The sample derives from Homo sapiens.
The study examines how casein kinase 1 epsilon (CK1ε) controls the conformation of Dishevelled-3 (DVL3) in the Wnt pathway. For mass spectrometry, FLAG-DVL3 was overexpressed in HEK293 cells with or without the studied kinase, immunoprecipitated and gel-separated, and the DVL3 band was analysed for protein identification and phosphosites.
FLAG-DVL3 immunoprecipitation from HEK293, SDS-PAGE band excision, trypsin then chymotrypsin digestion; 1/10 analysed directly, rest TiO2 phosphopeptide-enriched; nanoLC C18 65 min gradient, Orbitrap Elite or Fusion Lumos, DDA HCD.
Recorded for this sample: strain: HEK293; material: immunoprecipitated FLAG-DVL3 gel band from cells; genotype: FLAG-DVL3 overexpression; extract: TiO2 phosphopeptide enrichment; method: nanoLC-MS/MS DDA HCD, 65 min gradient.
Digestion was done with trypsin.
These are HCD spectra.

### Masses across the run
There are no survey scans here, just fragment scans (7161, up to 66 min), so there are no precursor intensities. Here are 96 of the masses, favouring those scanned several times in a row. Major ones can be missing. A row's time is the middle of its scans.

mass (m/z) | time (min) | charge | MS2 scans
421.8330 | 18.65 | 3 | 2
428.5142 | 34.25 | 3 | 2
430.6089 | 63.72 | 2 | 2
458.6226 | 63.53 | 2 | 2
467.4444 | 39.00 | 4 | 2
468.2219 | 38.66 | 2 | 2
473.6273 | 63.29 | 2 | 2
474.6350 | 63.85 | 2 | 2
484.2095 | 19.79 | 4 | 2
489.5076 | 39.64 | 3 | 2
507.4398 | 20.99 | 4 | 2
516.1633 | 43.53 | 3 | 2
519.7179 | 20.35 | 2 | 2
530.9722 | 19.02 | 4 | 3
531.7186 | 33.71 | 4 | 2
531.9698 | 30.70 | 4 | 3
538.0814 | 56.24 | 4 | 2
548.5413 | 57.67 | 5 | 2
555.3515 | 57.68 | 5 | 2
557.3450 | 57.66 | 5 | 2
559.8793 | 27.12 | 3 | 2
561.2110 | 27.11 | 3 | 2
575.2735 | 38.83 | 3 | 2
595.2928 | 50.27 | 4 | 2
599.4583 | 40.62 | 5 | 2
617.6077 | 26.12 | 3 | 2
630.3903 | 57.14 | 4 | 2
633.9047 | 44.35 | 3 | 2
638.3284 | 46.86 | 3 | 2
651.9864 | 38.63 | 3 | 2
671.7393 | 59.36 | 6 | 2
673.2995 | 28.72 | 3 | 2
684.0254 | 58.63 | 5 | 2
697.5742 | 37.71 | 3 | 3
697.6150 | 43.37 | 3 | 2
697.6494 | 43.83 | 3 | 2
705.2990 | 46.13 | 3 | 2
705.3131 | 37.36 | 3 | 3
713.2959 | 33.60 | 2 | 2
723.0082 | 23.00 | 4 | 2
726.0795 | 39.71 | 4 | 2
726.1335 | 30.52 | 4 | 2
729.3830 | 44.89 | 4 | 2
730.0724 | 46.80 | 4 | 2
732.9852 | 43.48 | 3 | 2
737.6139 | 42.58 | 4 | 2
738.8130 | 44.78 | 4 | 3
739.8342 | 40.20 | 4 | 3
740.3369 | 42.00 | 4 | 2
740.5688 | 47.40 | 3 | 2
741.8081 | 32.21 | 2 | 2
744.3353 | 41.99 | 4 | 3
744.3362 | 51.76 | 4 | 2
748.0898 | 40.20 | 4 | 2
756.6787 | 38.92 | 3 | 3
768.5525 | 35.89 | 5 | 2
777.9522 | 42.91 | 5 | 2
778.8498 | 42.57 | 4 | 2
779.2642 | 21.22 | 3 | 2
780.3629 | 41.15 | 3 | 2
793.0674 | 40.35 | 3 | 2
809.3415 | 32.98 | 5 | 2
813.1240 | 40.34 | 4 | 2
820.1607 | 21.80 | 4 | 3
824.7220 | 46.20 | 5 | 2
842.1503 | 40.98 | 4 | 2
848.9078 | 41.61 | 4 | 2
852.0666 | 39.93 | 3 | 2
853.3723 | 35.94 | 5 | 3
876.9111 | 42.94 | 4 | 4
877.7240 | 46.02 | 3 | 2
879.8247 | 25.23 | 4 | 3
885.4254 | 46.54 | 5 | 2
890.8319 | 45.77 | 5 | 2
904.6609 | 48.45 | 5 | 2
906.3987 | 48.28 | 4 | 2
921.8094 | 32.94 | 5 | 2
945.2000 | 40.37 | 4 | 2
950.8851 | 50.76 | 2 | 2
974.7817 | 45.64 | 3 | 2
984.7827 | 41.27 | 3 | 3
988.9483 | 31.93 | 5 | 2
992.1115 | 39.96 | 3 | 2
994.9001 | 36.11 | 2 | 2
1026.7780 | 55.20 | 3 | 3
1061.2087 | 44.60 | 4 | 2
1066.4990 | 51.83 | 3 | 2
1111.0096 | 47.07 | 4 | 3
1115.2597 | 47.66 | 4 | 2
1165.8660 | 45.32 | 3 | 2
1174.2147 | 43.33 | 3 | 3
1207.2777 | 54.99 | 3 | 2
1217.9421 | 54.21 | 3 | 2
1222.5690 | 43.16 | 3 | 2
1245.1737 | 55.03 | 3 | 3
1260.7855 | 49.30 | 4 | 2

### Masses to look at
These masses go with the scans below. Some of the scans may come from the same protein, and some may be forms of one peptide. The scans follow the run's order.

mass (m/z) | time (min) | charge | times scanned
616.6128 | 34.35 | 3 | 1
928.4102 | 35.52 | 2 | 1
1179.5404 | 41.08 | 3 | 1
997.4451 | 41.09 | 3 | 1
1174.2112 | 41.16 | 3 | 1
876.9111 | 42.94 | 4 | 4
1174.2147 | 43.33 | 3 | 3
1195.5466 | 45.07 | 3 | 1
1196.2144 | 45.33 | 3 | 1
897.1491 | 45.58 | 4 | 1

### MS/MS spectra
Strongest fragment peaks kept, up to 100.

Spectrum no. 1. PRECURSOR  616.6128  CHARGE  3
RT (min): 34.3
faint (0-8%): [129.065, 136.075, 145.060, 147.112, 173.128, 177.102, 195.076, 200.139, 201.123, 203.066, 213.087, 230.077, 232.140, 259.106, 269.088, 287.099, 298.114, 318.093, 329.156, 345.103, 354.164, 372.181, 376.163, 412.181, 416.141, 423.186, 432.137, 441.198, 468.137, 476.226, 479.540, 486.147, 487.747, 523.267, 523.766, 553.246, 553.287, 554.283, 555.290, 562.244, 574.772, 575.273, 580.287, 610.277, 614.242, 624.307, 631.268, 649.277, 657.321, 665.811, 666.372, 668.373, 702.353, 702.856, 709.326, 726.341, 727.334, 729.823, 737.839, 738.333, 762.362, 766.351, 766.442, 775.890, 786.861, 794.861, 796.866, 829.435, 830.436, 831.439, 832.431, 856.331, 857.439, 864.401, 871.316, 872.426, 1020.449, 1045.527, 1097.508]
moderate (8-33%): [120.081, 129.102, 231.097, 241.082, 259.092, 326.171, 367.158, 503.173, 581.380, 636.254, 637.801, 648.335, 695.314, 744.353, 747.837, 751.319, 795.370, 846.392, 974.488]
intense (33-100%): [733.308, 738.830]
Fragment matches:
* 733.308 = y6
* 738.830 = y13 2+
* 846.392 = y7
* 259.092 = b2
* 795.370 = y14 2+
* 695.314 = y12 2+
* 367.158 = y6 2+
* 231.097 = a2
* 241.082 = b2-H2O
* 637.801 = y11 2+
* 120.081 = Imm-F
* 636.254 = y5
* 974.488 = y8
* 354.164 = b3-H2O
* 856.331 = b8-H2O
* 580.287 = y10 2+
* 476.226 = y4
* 729.823 = y13-H2O 2+
* 487.747 = y8 2+
* 173.128 = int IS-CO
* 201.123 = int IS
* 1097.508 = b10-H2O
* 441.198 = b4-H2O
* 416.141 = int DDNA
* 232.140 = y2
* 345.103 = int DDN
* 523.766 = y9 2+ isotope
* 523.267 = y9 2+
* 786.861 = y14-NH3 2+
* 1045.527 = y9
* 203.066 = int SD
* 432.137 = int SDDN
* 318.093 = int SDD
* 230.077 = int DN
* 329.156 = y3
* 200.139 = int AK
First choice: EEISDDNAKLPC[Carbamidomethyl]FN[Ammonia-loss]GR
Assignment confidence: 75%
Protein: Segment polarity protein dishevelled homolog DVL-3 (DVL3, Q92997), if the peptide is right

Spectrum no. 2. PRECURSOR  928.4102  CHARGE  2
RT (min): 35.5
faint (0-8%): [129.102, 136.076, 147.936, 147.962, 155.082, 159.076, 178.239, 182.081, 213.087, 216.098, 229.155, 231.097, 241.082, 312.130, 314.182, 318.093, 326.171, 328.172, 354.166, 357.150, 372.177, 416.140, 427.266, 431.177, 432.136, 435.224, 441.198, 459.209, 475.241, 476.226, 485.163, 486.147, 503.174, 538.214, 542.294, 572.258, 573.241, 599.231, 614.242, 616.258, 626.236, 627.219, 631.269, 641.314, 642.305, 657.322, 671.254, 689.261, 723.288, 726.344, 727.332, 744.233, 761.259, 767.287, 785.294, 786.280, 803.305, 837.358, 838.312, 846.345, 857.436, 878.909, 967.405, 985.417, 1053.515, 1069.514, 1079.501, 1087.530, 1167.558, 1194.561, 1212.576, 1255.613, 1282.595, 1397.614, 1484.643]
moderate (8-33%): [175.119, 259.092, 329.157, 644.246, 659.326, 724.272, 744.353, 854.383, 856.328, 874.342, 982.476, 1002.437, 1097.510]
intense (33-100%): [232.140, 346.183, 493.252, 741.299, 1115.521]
Fragment matches:
* 741.299 = y6
* 346.183 = y3
* 493.252 = y4
* 1115.521 = b10
* 232.140 = y2
* 1097.510 = b10-H2O
* 259.092 = b2
* 644.246 = y5
* 724.272 = y6-NH3
* 854.383 = y7
* 982.476 = y8
* 856.328 = b8-H2O
* 175.119 = y1
* 874.342 = b8
* 329.157 = y3-NH3
* 1002.437 = b9
* 476.226 = y4-NH3
* 354.166 = b3-H2O
* 627.219 = y5-NH3
* 231.097 = a2
* 1484.643 = y13
* 372.177 = b3
* 241.082 = b2-H2O
* 1053.515 = y9
* 1087.530 = a10
* 441.198 = b4-H2O
* 1167.558 = y10
* 803.305 = b7
* 985.417 = b9-NH3
* 1282.595 = y11
* 1212.576 = b11
* 427.266 = int NAKL
* 671.254 = b6-H2O
* 432.136 = int SDDN
* 785.294 = b7-H2O
* 431.177 = int ISDD
* 318.093 = int SDD
* 1397.614 = y12
* 328.172 = y3-H2O
* 689.261 = b6
* 1194.561 = b11-H2O
* 475.241 = y4-H2O
* 837.358 = y7-NH3
* 786.280 = b7-NH3
* 416.140 = int DDNA
* 459.209 = b4
* 314.182 = int NAK
* 846.345 = a8
First choice: EEISDDNAKLPC[Trioxidation]FNGR
Assignment confidence: 90%
Protein: Segment polarity protein dishevelled homolog DVL-3 (DVL3, Q92997)

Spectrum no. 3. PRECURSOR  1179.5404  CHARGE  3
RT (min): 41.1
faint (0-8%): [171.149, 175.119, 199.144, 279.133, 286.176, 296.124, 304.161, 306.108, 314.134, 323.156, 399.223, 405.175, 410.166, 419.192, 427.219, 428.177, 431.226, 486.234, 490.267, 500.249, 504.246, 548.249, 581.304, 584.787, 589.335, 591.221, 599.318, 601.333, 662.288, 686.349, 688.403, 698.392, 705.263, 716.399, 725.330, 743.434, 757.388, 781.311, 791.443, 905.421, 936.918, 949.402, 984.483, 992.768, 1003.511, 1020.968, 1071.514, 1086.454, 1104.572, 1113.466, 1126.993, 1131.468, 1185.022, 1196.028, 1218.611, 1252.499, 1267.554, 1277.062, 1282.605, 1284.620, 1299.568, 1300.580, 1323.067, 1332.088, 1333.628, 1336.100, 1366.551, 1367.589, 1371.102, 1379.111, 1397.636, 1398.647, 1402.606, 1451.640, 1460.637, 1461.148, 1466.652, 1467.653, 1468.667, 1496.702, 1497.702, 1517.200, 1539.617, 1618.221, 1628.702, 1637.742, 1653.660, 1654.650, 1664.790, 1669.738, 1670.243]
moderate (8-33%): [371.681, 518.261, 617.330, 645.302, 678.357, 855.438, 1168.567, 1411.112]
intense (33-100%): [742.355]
Fragment matches:
* 742.355 = y6
* 678.357 = y6-CH4SO
* 1168.567 = y10
* 645.302 = y5
* 371.681 = y6 2+
* 617.330 = b5
* 855.438 = y7
* 518.261 = int VSW[Dioxidation]L
* 1411.112 = y26 2+
* 171.149 = a2
* 1664.790 = b16
* 199.144 = b2
* 1461.148 = y27 2+ isotope
* 427.219 = int PSEL
* 548.249 = y4
* 419.192 = int SW[Dioxidation]L
* 1282.605 = y11
* 589.335 = a5
* 314.134 = int PSE
* 716.399 = b6
* 504.246 = b4
* 1071.514 = y9
* 584.787 = y10 2+
* 306.108 = int SW[Dioxidation]
* 1367.589 = y25 2+
* 1104.572 = y10-CH4SO
* 984.483 = y8
* 1670.243 = y30 2+ isotope
* 1267.554 = y23 2+
* 599.318 = b5-H2O
* 1460.637 = y27 2+
* 1284.620 = b12
* 1398.647 = y12 isotope
* 705.263 = int PFC[Carbamidomethyl]ADN
* 581.304 = y5-CH4SO
* 1126.993 = y20 2+
* 1332.088 = y24 2+
* 591.221 = int PFC[Carbamidomethyl]AD
* 296.124 = int PSE-H2O
* 936.918 = y16 2+
* 1397.636 = y12
* 1402.606 = y26-NH3 2+
* 486.234 = b4-H2O
* 1497.702 = b14 isotope
* 791.443 = y7-CH4SO
* 698.392 = b6-H2O
* 1496.702 = b14
* 1379.111 = y26-CH4SO 2+
* 688.403 = a6
* 405.175 = int VSW[Dioxidation]
* 1003.511 = b9
* 1468.667 = y13
* 1020.968 = y18 2+
* 1218.611 = y11-CH4SO
* 1451.640 = y13-NH3
* 175.119 = y1
* 323.156 = y5 2+
* 428.177 = int NPSE
* 1517.200 = y28 2+
* 1185.022 = b22 2+
* 286.176 = b3
* 725.330 = y6-NH3
* 1628.702 = y14
* 304.161 = y2
* 1637.742 = y30-CH4SO 2+
* 431.226 = int W[Dioxidation]LV
* 1323.067 = y24-H2O 2+
* 1669.738 = y30 2+
* 1277.062 = b24 2+
First choice: VVSW[Dioxidation]LVSAEGSHPDPAPFC[Carbamidomethyl]ADNPSELPPPM[Oxidation]ER
Assignment confidence: 85%
Protein: Segment polarity protein dishevelled homolog DVL-3 (DVL3, Q92997)

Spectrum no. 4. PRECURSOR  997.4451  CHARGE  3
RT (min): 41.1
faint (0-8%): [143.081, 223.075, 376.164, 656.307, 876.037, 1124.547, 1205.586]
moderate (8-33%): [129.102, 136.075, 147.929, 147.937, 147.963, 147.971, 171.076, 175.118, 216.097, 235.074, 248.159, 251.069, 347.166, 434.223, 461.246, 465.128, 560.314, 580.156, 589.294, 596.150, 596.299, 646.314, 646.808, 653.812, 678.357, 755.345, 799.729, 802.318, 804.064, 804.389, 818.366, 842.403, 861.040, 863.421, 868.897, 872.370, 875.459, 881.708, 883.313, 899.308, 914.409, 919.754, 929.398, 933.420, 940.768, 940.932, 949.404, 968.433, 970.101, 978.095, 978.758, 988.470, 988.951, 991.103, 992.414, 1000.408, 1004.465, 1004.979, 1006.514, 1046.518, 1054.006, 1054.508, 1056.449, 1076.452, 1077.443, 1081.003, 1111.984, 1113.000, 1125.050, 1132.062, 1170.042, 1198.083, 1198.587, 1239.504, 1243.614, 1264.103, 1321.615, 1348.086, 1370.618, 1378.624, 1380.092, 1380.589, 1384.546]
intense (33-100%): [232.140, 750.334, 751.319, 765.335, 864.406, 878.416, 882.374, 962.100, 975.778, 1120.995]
Fragment matches:
* 232.140 = y2
* 750.334 = y6
* 1120.995 = b20 2+
* 1380.589 = b24 2+ isotope
* 863.421 = y7
* 1046.518 = y18 2+
* 1198.587 = y21 2+ isotope
* 251.069 = b2
* 596.150 = b5
* 1380.092 = b24 2+
* 175.118 = y1
* 988.470 = y17-NH3 2+
* 1370.618 = y24 2+
* 968.433 = y25 3+
* 646.314 = y11 2+
* 899.308 = b8
* 1000.408 = b18 2+
* 1111.984 = b20-H2O 2+
* 1198.083 = y21 2+
* 1384.546 = b12
* 1124.547 = y20 2+
* 223.075 = a2
First choice: SM[Dioxidation]DDDFGVVKEEISDDNAKLPC[Carbamidomethyl]FNGR
Assignment confidence: 40%
Protein: Segment polarity protein dishevelled homolog DVL-3 (DVL3, Q92997), if the peptide is right

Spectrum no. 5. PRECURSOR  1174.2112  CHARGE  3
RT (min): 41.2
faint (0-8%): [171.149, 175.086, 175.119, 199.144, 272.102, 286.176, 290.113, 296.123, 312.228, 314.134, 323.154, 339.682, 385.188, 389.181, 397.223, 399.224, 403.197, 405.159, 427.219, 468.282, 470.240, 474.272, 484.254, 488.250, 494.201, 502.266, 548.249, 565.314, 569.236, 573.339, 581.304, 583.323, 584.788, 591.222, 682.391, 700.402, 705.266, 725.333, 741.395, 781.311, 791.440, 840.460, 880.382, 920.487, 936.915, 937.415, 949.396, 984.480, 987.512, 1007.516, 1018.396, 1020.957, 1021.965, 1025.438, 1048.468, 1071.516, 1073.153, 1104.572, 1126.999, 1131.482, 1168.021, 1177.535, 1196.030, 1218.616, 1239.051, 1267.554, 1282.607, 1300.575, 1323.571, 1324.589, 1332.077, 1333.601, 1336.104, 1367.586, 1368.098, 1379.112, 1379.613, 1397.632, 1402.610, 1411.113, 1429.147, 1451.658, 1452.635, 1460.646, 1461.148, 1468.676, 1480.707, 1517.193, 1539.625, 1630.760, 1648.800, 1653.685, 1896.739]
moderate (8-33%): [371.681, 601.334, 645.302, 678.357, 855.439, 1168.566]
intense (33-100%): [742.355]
Compared with scan 3, this peptide measures about 15.99 Da lighter. Recurring here: scan 3's y18 2+, y20 2+, y23 2+, y24 2+, y25 2+, y26 2+, y27 2+ and y28 2+. Shifted by that mass: scan 3's b4 to 488.250, b5 to 601.334, b6 to 700.402, b9 to 987.512, b14 to 1480.707.
Fragment matches:
* 742.355 = y6
* 678.357 = y6-CH4SO
* 1168.566 = y10
* 371.681 = y6 2+
* 645.302 = y5
* 601.334 = b5
* 855.439 = y7
* 502.266 = int VSW[Oxidation]L
* 171.149 = a2
* 1461.148 = y27 2+ isotope
* 199.144 = b2
* 1411.113 = y26 2+
* 427.219 = int PSEL
* 1104.572 = y10-CH4SO
* 700.402 = b6
* 290.113 = int SW[Oxidation]
* 403.197 = int SW[Oxidation]L
* 488.250 = b4
* 1648.800 = b16
* 583.323 = b5-H2O
* 1282.607 = y11
* 314.134 = int PSE
* 984.480 = y8
* 548.249 = y4
* 1379.613 = y12-H2O
* 484.254 = y4-CH4SO
* 1071.516 = y9
* 1368.098 = y25 2+ isotope
* 573.339 = a5
* 705.266 = int PFC[Carbamidomethyl]ADN
* 1267.554 = y23 2+
* 584.788 = y10 2+
* 1460.646 = y27 2+
* 682.391 = b6-H2O
* 581.304 = y5-CH4SO
* 591.222 = int PFC[Carbamidomethyl]AD
* 937.415 = y16 2+ isotope
* 1239.051 = y22 2+
* 791.440 = y7-CH4SO
* 470.240 = b4-H2O
* 389.181 = int VSW[Oxidation]
* 286.176 = b3
* 296.123 = int PSE-H2O
* 1397.632 = y12
* 1379.112 = y26-CH4SO 2+
* 323.154 = y5 2+
* 1480.707 = b14
* 1218.616 = y11-CH4SO
* 385.188 = int SW[Oxidation]L-H2O
* 1332.077 = y24 2+
* 1126.999 = y20 2+
* 175.119 = y1
* 1402.610 = y26-NH3 2+
* 1367.586 = y25 2+
* 936.915 = y16 2+
* 1468.676 = y13
* 405.159 = int PFC[Carbamidomethyl]
* 1333.601 = b25 2+
* 725.333 = y6-NH3
* 1324.589 = b25-H2O 2+
* 272.102 = int SW[Oxidation]-H2O
* 339.682 = y6-CH4SO 2+
* 1020.957 = y18 2+
* 1168.021 = b22-H2O 2+
* 1517.193 = y28 2+
* 1451.658 = y13-NH3
* 1007.516 = y9-CH4SO
* 920.487 = y8-CH4SO
* 840.460 = b8-H2O
* 987.512 = b9
* 1323.571 = y24-NH3 2+
First choice: VVSW[Oxidation]LVSAEGSHPDPAPFC[Carbamidomethyl]ADNPSELPPPM[Oxidation]ER
Assignment confidence: 85%
Protein: Segment polarity protein dishevelled homolog DVL-3 (DVL3, Q92997)

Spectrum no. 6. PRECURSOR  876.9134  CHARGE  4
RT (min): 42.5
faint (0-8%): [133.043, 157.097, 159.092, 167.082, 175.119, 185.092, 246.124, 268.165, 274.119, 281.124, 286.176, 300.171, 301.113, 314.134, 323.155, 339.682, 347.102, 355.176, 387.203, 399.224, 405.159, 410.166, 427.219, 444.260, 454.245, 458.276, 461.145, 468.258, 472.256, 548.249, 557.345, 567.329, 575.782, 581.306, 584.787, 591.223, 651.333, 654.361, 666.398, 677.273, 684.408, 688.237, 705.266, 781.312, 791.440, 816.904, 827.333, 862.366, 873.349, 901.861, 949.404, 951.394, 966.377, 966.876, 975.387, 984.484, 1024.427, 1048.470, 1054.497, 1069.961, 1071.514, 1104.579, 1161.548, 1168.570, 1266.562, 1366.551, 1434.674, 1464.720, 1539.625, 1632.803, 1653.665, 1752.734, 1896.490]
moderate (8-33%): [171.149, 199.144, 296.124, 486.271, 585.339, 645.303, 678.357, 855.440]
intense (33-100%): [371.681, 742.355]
Against scan 5, the neutral mass is about 15.99 Da lighter. The peaks in common include scan 5's y5 2+, y6, y6 2+, y7, y8, y9, y10 and y10 2+. Moved by the same mass: scan 5's b4 to 472.256, b5 to 585.339, b6 to 684.408, b14 to 1464.720, b16 to 1632.803.
Fragment matches:
* 742.355 = y6
* 371.681 = y6 2+
* 678.357 = y6-CH4SO
* 171.149 = a2
* 645.303 = y5
* 199.144 = b2
* 296.124 = int PSE-H2O
* 585.339 = b5
* 855.440 = y7
* 486.271 = int VSWL
* 314.134 = int PSE
* 274.119 = int SW
* 387.203 = int SWL
* 427.219 = int PSEL
* 1168.570 = y10
* 584.787 = y10 2+
* 454.245 = b4-H2O
* 591.223 = int PFC[Carbamidomethyl]AD
* 984.484 = y8
* 286.176 = b3
* 567.329 = b5-H2O
* 705.266 = int PFC[Carbamidomethyl]ADN
* 323.155 = y5 2+
* 684.408 = b6
* 548.249 = y4
* 167.082 = int PS-H2O
* 159.092 = Imm-W
* 472.256 = b4
* 1632.803 = b16
* 1071.514 = y9
* 666.398 = b6-H2O
* 444.260 = a4
* 246.124 = int SW-CO
* 557.345 = a5
* 581.306 = y5-CH4SO
* 339.682 = y6-CH4SO 2+
* 816.904 = b16 2+
* 185.092 = int PS
* 461.145 = int C[Carbamidomethyl]ADN
* 791.440 = y7-CH4SO
* 300.171 = int WL
* 347.102 = int C[Carbamidomethyl]AD
* 575.782 = y10-H2O 2+
* 301.113 = int ADN
* 268.165 = b3-H2O
* 405.159 = int PFC[Carbamidomethyl]
* 157.097 = int PS-CO
* 175.119 = y1
* 1069.961 = y19-NH3 2+
* 133.043 = Imm-C(cam)
* 1054.497 = b20 2+
* 1464.720 = b14
First choice: VVSWLVSAEGSHPDPAPFC[Carbamidomethyl]ADNPSELPPPM[Oxidation]ER
Assignment confidence: 99%
Protein: Segment polarity protein dishevelled homolog DVL-3 (DVL3, Q92997)

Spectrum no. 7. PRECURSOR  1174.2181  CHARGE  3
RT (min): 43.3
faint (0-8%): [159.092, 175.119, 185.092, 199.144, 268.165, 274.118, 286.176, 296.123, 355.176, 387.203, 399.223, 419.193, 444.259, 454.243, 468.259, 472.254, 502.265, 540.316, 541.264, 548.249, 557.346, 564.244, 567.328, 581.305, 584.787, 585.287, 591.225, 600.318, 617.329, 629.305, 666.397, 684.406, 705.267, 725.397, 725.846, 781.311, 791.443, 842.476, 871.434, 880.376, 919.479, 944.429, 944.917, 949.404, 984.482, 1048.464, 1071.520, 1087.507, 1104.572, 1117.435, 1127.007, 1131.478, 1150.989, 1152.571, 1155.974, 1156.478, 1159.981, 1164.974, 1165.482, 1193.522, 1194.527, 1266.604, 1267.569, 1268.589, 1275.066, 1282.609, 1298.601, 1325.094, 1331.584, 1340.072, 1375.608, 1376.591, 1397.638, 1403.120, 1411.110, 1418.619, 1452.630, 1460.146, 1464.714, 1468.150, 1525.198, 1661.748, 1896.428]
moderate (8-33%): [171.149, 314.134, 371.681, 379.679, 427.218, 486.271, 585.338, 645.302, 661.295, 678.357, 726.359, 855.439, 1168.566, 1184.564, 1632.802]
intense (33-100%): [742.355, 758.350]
Fragment matches: none
First choice: unassigned

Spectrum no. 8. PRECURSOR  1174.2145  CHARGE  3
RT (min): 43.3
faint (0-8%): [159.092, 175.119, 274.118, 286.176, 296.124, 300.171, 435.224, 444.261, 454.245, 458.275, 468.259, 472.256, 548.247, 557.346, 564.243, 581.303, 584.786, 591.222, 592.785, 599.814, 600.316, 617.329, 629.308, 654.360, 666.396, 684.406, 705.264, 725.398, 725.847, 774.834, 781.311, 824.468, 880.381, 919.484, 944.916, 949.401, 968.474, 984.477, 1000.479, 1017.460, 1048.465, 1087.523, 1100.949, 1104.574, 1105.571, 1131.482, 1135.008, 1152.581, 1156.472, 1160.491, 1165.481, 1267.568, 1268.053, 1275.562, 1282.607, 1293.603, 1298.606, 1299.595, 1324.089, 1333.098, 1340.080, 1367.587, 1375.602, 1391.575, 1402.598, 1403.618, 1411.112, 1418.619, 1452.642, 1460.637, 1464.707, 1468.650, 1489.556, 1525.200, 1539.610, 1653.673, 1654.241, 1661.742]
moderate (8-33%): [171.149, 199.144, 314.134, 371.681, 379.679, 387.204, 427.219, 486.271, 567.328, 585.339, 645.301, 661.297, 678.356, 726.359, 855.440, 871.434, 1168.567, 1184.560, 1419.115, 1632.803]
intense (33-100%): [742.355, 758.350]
Fragment matches:
* 758.350 = y6
* 661.297 = y5
* 585.339 = b5
* 486.271 = int VSWL
* 1184.560 = y10
* 171.149 = a2
* 1419.115 = y26 2+
* 427.219 = y7-H2O 2+
* 199.144 = b2
* 871.434 = y7
* 387.204 = int SWL
* 567.328 = b5-H2O
* 379.679 = y6 2+
* 1632.803 = b16
* 314.134 = int PSE
* 1468.650 = y27 2+
* 286.176 = b3
* 454.245 = b4-H2O
* 159.092 = Imm-W
* 684.406 = b6
* 274.118 = int SW
* 175.119 = y1
* 472.256 = b4
* 296.124 = int PSE-H2O
* 1275.562 = y23 2+
* 564.243 = y4
* 705.264 = int PFC[Carbamidomethyl]ADN
* 666.396 = b6-H2O
* 1298.606 = y11
* 557.346 = a5
* 1525.200 = y28 2+
* 944.916 = y16 2+
* 444.261 = a4
* 591.222 = int PFC[Carbamidomethyl]AD
* 1135.008 = y20 2+
* 1661.742 = y30 2+
* 1087.523 = y9
* 1464.707 = b14
* 592.785 = y10 2+
* 1375.602 = y25 2+
* 1000.479 = y8
* 1340.080 = y24 2+
* 300.171 = int WL
* 824.468 = b8-H2O
First choice: VVSWLVSAEGSHPDPAPFC[Carbamidomethyl]ADNPSELPPP[Oxidation]M[Oxidation]ER
Assignment confidence: 35%
Runners-up: VVSWLVSAEGSHPDPAPFC[Carbamidomethyl]ADNPSELPP[Oxidation]PM[Oxidation]ER, 25%; VVSWLVSAEGSHPDPAPFC[Carbamidomethyl]ADNPSELP[Oxidation]PPM[Oxidation]ER, 10%
Same sequence; the site is what is uncertain.
Protein: Segment polarity protein dishevelled homolog DVL-3 (DVL3, Q92997), if the peptide is right

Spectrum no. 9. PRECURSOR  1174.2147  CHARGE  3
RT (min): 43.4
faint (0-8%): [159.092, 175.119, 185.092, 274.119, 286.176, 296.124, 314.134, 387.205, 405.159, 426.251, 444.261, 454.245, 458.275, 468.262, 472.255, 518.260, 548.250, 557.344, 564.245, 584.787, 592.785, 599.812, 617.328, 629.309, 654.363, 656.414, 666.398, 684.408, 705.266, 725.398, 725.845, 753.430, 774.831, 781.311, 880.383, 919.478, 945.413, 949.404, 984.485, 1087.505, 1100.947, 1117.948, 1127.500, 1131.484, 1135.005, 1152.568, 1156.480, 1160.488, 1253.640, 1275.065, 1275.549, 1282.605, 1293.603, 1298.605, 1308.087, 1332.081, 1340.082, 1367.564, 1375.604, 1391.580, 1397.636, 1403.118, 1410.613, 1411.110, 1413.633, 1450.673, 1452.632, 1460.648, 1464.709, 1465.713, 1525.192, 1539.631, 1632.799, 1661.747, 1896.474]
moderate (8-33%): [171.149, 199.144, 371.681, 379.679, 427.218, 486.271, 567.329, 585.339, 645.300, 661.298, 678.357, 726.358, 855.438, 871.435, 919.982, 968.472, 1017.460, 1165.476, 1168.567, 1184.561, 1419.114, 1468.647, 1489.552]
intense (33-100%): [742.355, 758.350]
Fragment matches:
* 758.350 = y6
* 661.298 = y5
* 585.339 = b5
* 486.271 = int VSWL
* 871.435 = y7
* 427.218 = y7-H2O 2+
* 1184.561 = y10
* 171.149 = a2
* 1419.114 = y26 2+
* 1468.647 = y27 2+
* 379.679 = y6 2+
* 199.144 = b2
* 567.329 = b5-H2O
* 454.245 = b4-H2O
* 1632.799 = b16
* 274.119 = int SW
* 314.134 = int PSE
* 387.205 = int SWL
* 684.408 = b6
* 159.092 = Imm-W
* 1275.549 = y23 2+
* 286.176 = b3
* 175.119 = y1
* 557.344 = a5
* 1298.605 = y11
* 1465.713 = b14 isotope
* 444.261 = a4
* 592.785 = y10 2+
* 705.266 = int PFC[Carbamidomethyl]ADN
* 472.255 = b4
* 666.398 = b6-H2O
* 1375.604 = y25 2+
* 1413.633 = y12
* 564.245 = y4
* 1661.747 = y30 2+
* 1340.082 = y24 2+
* 1087.505 = y9
* 296.124 = int PSE-H2O
* 753.430 = b7-H2O
* 1525.192 = y28 2+
* 1464.709 = b14
* 185.092 = int PS
* 405.159 = int PFC[Carbamidomethyl]
* 656.414 = a6
* 1135.005 = y20 2+
First choice: VVSWLVSAEGSHPDPAPFC[Carbamidomethyl]ADNPSELPPP[Oxidation]M[Oxidation]ER
Assignment confidence: 25%
Runners-up: VVSWLVSAEGSHPDPAPFC[Carbamidomethyl]ADNPSELPP[Oxidation]PM[Oxidation]ER, 25%; VVSWLVSAEGSHPDPAPFC[Carbamidomethyl]ADNPSELP[Oxidation]PPM[Oxidation]ER, 10%; VVSWLVSAEGSHPDPAPFC[Carbamidomethyl]ADNP[Oxidation]SELPPPM[Oxidation]ER, 5%
Same sequence; the site is what is uncertain.
Protein: Segment polarity protein dishevelled homolog DVL-3 (DVL3, Q92997), if the peptide is right

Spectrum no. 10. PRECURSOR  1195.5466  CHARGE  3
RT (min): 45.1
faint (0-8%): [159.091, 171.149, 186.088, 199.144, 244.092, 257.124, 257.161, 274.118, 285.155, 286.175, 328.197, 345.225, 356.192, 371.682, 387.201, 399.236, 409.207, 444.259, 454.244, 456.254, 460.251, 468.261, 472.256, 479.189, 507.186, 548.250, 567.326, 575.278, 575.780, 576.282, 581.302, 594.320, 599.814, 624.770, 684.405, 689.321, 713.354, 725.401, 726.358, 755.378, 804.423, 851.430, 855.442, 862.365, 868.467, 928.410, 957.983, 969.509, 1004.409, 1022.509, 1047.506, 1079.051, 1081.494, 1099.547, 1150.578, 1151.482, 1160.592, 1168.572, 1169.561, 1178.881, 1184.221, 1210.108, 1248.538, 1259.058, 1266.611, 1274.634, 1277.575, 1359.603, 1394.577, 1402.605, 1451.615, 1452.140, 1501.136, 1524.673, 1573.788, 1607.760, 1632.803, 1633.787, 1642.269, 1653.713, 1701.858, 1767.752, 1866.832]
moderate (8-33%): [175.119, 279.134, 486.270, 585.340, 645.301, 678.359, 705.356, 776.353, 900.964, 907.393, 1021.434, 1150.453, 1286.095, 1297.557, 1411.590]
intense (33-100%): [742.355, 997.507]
Against scan 5, the neutral mass is about 64.01 Da heavier. The peaks in common include scan 5's b2, b3, y1, y4, y5, y6, y6 2+ and y7.
Fragment matches:
* 742.355 = y6
* 678.359 = y6-CH4SO
* 645.301 = y5
* 585.340 = b5
* 486.270 = int VSWL
* 175.119 = y1
* 855.442 = y7
* 371.682 = y6 2+
* 1151.482 = y9
* 171.149 = a2
* 387.201 = y3-CH4SO
* 454.244 = b4-H2O
* 624.770 = y10 2+
* 199.144 = b2
* 286.175 = b3
* 548.250 = y4
* 567.326 = b5-H2O
* 684.405 = b6
* 1632.803 = b16
* 576.282 = y10-H3PO4 2+ isotope
* 575.780 = y10-H3PO4 2+
* 1248.538 = y10
* 159.091 = Imm-W
* 444.259 = a4
* 472.256 = b4
* 581.302 = y5-CH4SO
* 507.186 = int PS[Phospho]EL
First choice: VVSWLVSAEGSHPDPAPFC[Carbamidomethyl]ADNPS[Phospho]ELPPPM[Oxidation]ER
Assignment confidence: 85%
Protein: Segment polarity protein dishevelled homolog DVL-3 (DVL3, Q92997)

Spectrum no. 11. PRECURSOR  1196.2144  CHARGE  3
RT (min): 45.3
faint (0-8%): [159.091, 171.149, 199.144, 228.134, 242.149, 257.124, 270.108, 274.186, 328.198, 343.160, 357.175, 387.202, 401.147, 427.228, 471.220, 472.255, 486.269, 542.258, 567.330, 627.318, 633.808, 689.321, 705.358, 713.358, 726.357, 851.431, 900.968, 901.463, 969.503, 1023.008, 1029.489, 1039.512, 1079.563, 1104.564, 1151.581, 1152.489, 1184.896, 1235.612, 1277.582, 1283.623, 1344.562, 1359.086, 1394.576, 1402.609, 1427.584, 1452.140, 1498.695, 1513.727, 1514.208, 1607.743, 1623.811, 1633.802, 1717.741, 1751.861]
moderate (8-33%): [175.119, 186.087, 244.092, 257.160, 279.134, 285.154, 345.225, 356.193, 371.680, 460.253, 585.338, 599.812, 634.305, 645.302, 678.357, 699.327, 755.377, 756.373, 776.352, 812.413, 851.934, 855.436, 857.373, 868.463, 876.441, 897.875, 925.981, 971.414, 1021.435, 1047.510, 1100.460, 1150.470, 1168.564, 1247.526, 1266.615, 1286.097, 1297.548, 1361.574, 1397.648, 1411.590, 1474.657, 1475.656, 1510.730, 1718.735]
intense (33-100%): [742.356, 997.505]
Fragment matches:
* 742.356 = y6
* 678.357 = y6-CH4SO
* 175.119 = y1
* 645.302 = y5
* 855.436 = y7
* 699.327 = y12 2+
* 585.338 = b5
* 371.680 = y6 2+
* 1168.564 = y10
* 1104.564 = y10-CH4SO
* 171.149 = a2
* 567.330 = b5-H2O
* 199.144 = b2
* 1359.086 = y25-NH3 2+
* 159.091 = Imm-W
* 472.255 = b4
First choice: VVSWLVS[Phospho]AEGSHPDPAPFC[Carbamidomethyl]ADNPSELPPPM[Oxidation]ER selected as M+2
Assignment confidence: 35%
Runners-up: VVSWLVSAEGS[Phospho]HPDPAPFC[Carbamidomethyl]ADNPSELPPPM[Oxidation]ER selected as M+2, 35%; VVSWLVSAEGS[Phospho]HPDPAPFC[Carbamidomethyl]ADN[Deamidated]PSELPPPM[Oxidation]ER selected as M+1, 15%
Protein: Segment polarity protein dishevelled homolog DVL-3 (DVL3, Q92997)

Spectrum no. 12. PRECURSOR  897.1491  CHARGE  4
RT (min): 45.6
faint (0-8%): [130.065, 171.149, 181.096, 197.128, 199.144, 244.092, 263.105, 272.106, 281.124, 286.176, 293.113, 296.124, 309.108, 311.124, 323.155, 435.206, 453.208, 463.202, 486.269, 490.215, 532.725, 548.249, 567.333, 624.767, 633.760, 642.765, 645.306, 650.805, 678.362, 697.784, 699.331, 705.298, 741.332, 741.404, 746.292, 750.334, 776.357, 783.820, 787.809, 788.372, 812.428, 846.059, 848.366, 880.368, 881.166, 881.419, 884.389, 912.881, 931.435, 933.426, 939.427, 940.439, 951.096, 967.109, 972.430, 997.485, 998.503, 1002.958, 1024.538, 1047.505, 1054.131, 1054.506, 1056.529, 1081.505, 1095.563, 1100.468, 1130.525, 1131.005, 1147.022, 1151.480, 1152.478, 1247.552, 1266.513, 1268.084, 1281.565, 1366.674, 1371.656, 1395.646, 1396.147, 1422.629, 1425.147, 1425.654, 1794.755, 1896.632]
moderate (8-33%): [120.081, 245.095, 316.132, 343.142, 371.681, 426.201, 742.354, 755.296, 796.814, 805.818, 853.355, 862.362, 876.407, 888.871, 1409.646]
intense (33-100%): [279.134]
Relative to scan 10, the neutral mass is about 0.95 Da heavier. The peaks in common include that scan's b2, b3, y4, y5, y6, y6 2+, y9 and y10 2+.
Fragment matches:
* 742.354 = y6
* 371.681 = y6 2+
* 120.081 = Imm-F
* 853.355 = y22 3+
* 171.149 = a2
* 199.144 = b2
* 548.249 = y4
* 323.155 = y5 2+
* 645.306 = y5
* 1152.478 = y9 isotope
* 286.176 = b3
* 624.767 = y10 2+
* 1151.480 = y9
* 567.333 = b5-H2O
* 1054.506 = b20 2+
First choice: VVSWLVSAEGSHPDPAPFC[Carbamidomethyl]ADN[Deamidated]PS[Phospho]ELPPPM[Oxidation]ER
Assignment confidence: 65%
Runners-up: VVSWLVSAEGSHPDPAPFC[Carbamidomethyl]ADNPS[Phospho]ELPPPM[Oxidation]ER selected as M+1, 20%
The 1 Da shift has two readings: isotope or deamidation.
Protein: Segment polarity protein dishevelled homolog DVL-3 (DVL3, Q92997)

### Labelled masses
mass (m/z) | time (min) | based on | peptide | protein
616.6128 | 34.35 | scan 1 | EEISDDNAKLPC[Carbamidomethyl]FN[Ammonia-loss]GR (uncertain) | DVL3, if the peptide is right
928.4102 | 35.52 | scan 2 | EEISDDNAKLPC[Trioxidation]FNGR | DVL3
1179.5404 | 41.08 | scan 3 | VVSW[Dioxidation]LVSAEGSHPDPAPFC[Carbamidomethyl]ADNPSELPPPM[Oxidation]ER | DVL3
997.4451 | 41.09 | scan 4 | SM[Dioxidation]DDDFGVVKEEISDDNAKLPC[Carbamidomethyl]FNGR (only a guess) | DVL3, if the peptide is right
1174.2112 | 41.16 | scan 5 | VVSW[Oxidation]LVSAEGSHPDPAPFC[Carbamidomethyl]ADNPSELPPPM[Oxidation]ER | DVL3
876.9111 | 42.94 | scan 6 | VVSWLVSAEGSHPDPAPFC[Carbamidomethyl]ADNPSELPPPM[Oxidation]ER | DVL3
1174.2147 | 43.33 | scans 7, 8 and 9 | VVSWLVSAEGSHPDPAPFC[Carbamidomethyl]ADNPSELPPP[Oxidation]M[Oxidation]ER (only a guess) | DVL3, if the peptide is right
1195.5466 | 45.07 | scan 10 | VVSWLVSAEGSHPDPAPFC[Carbamidomethyl]ADNPS[Phospho]ELPPPM[Oxidation]ER | DVL3
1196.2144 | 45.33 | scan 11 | VVSWLVS[Phospho]AEGSHPDPAPFC[Carbamidomethyl]ADNPSELPPPM[Oxidation]ER selected as M+2 (modification uncertain) | DVL3
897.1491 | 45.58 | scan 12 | VVSWLVSAEGSHPDPAPFC[Carbamidomethyl]ADN[Deamidated]PS[Phospho]ELPPPM[Oxidation]ER (uncertain) | DVL3

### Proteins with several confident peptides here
- Scans 2, 3, 5, 6, 10, 11 and 12: 2 peptides of Segment polarity protein dishevelled homolog DVL-3 (DVL3, Q92997). These scans cover residues 58-105 of its 716 residues. Scans 1, 4, 8 and 9 may belong here too.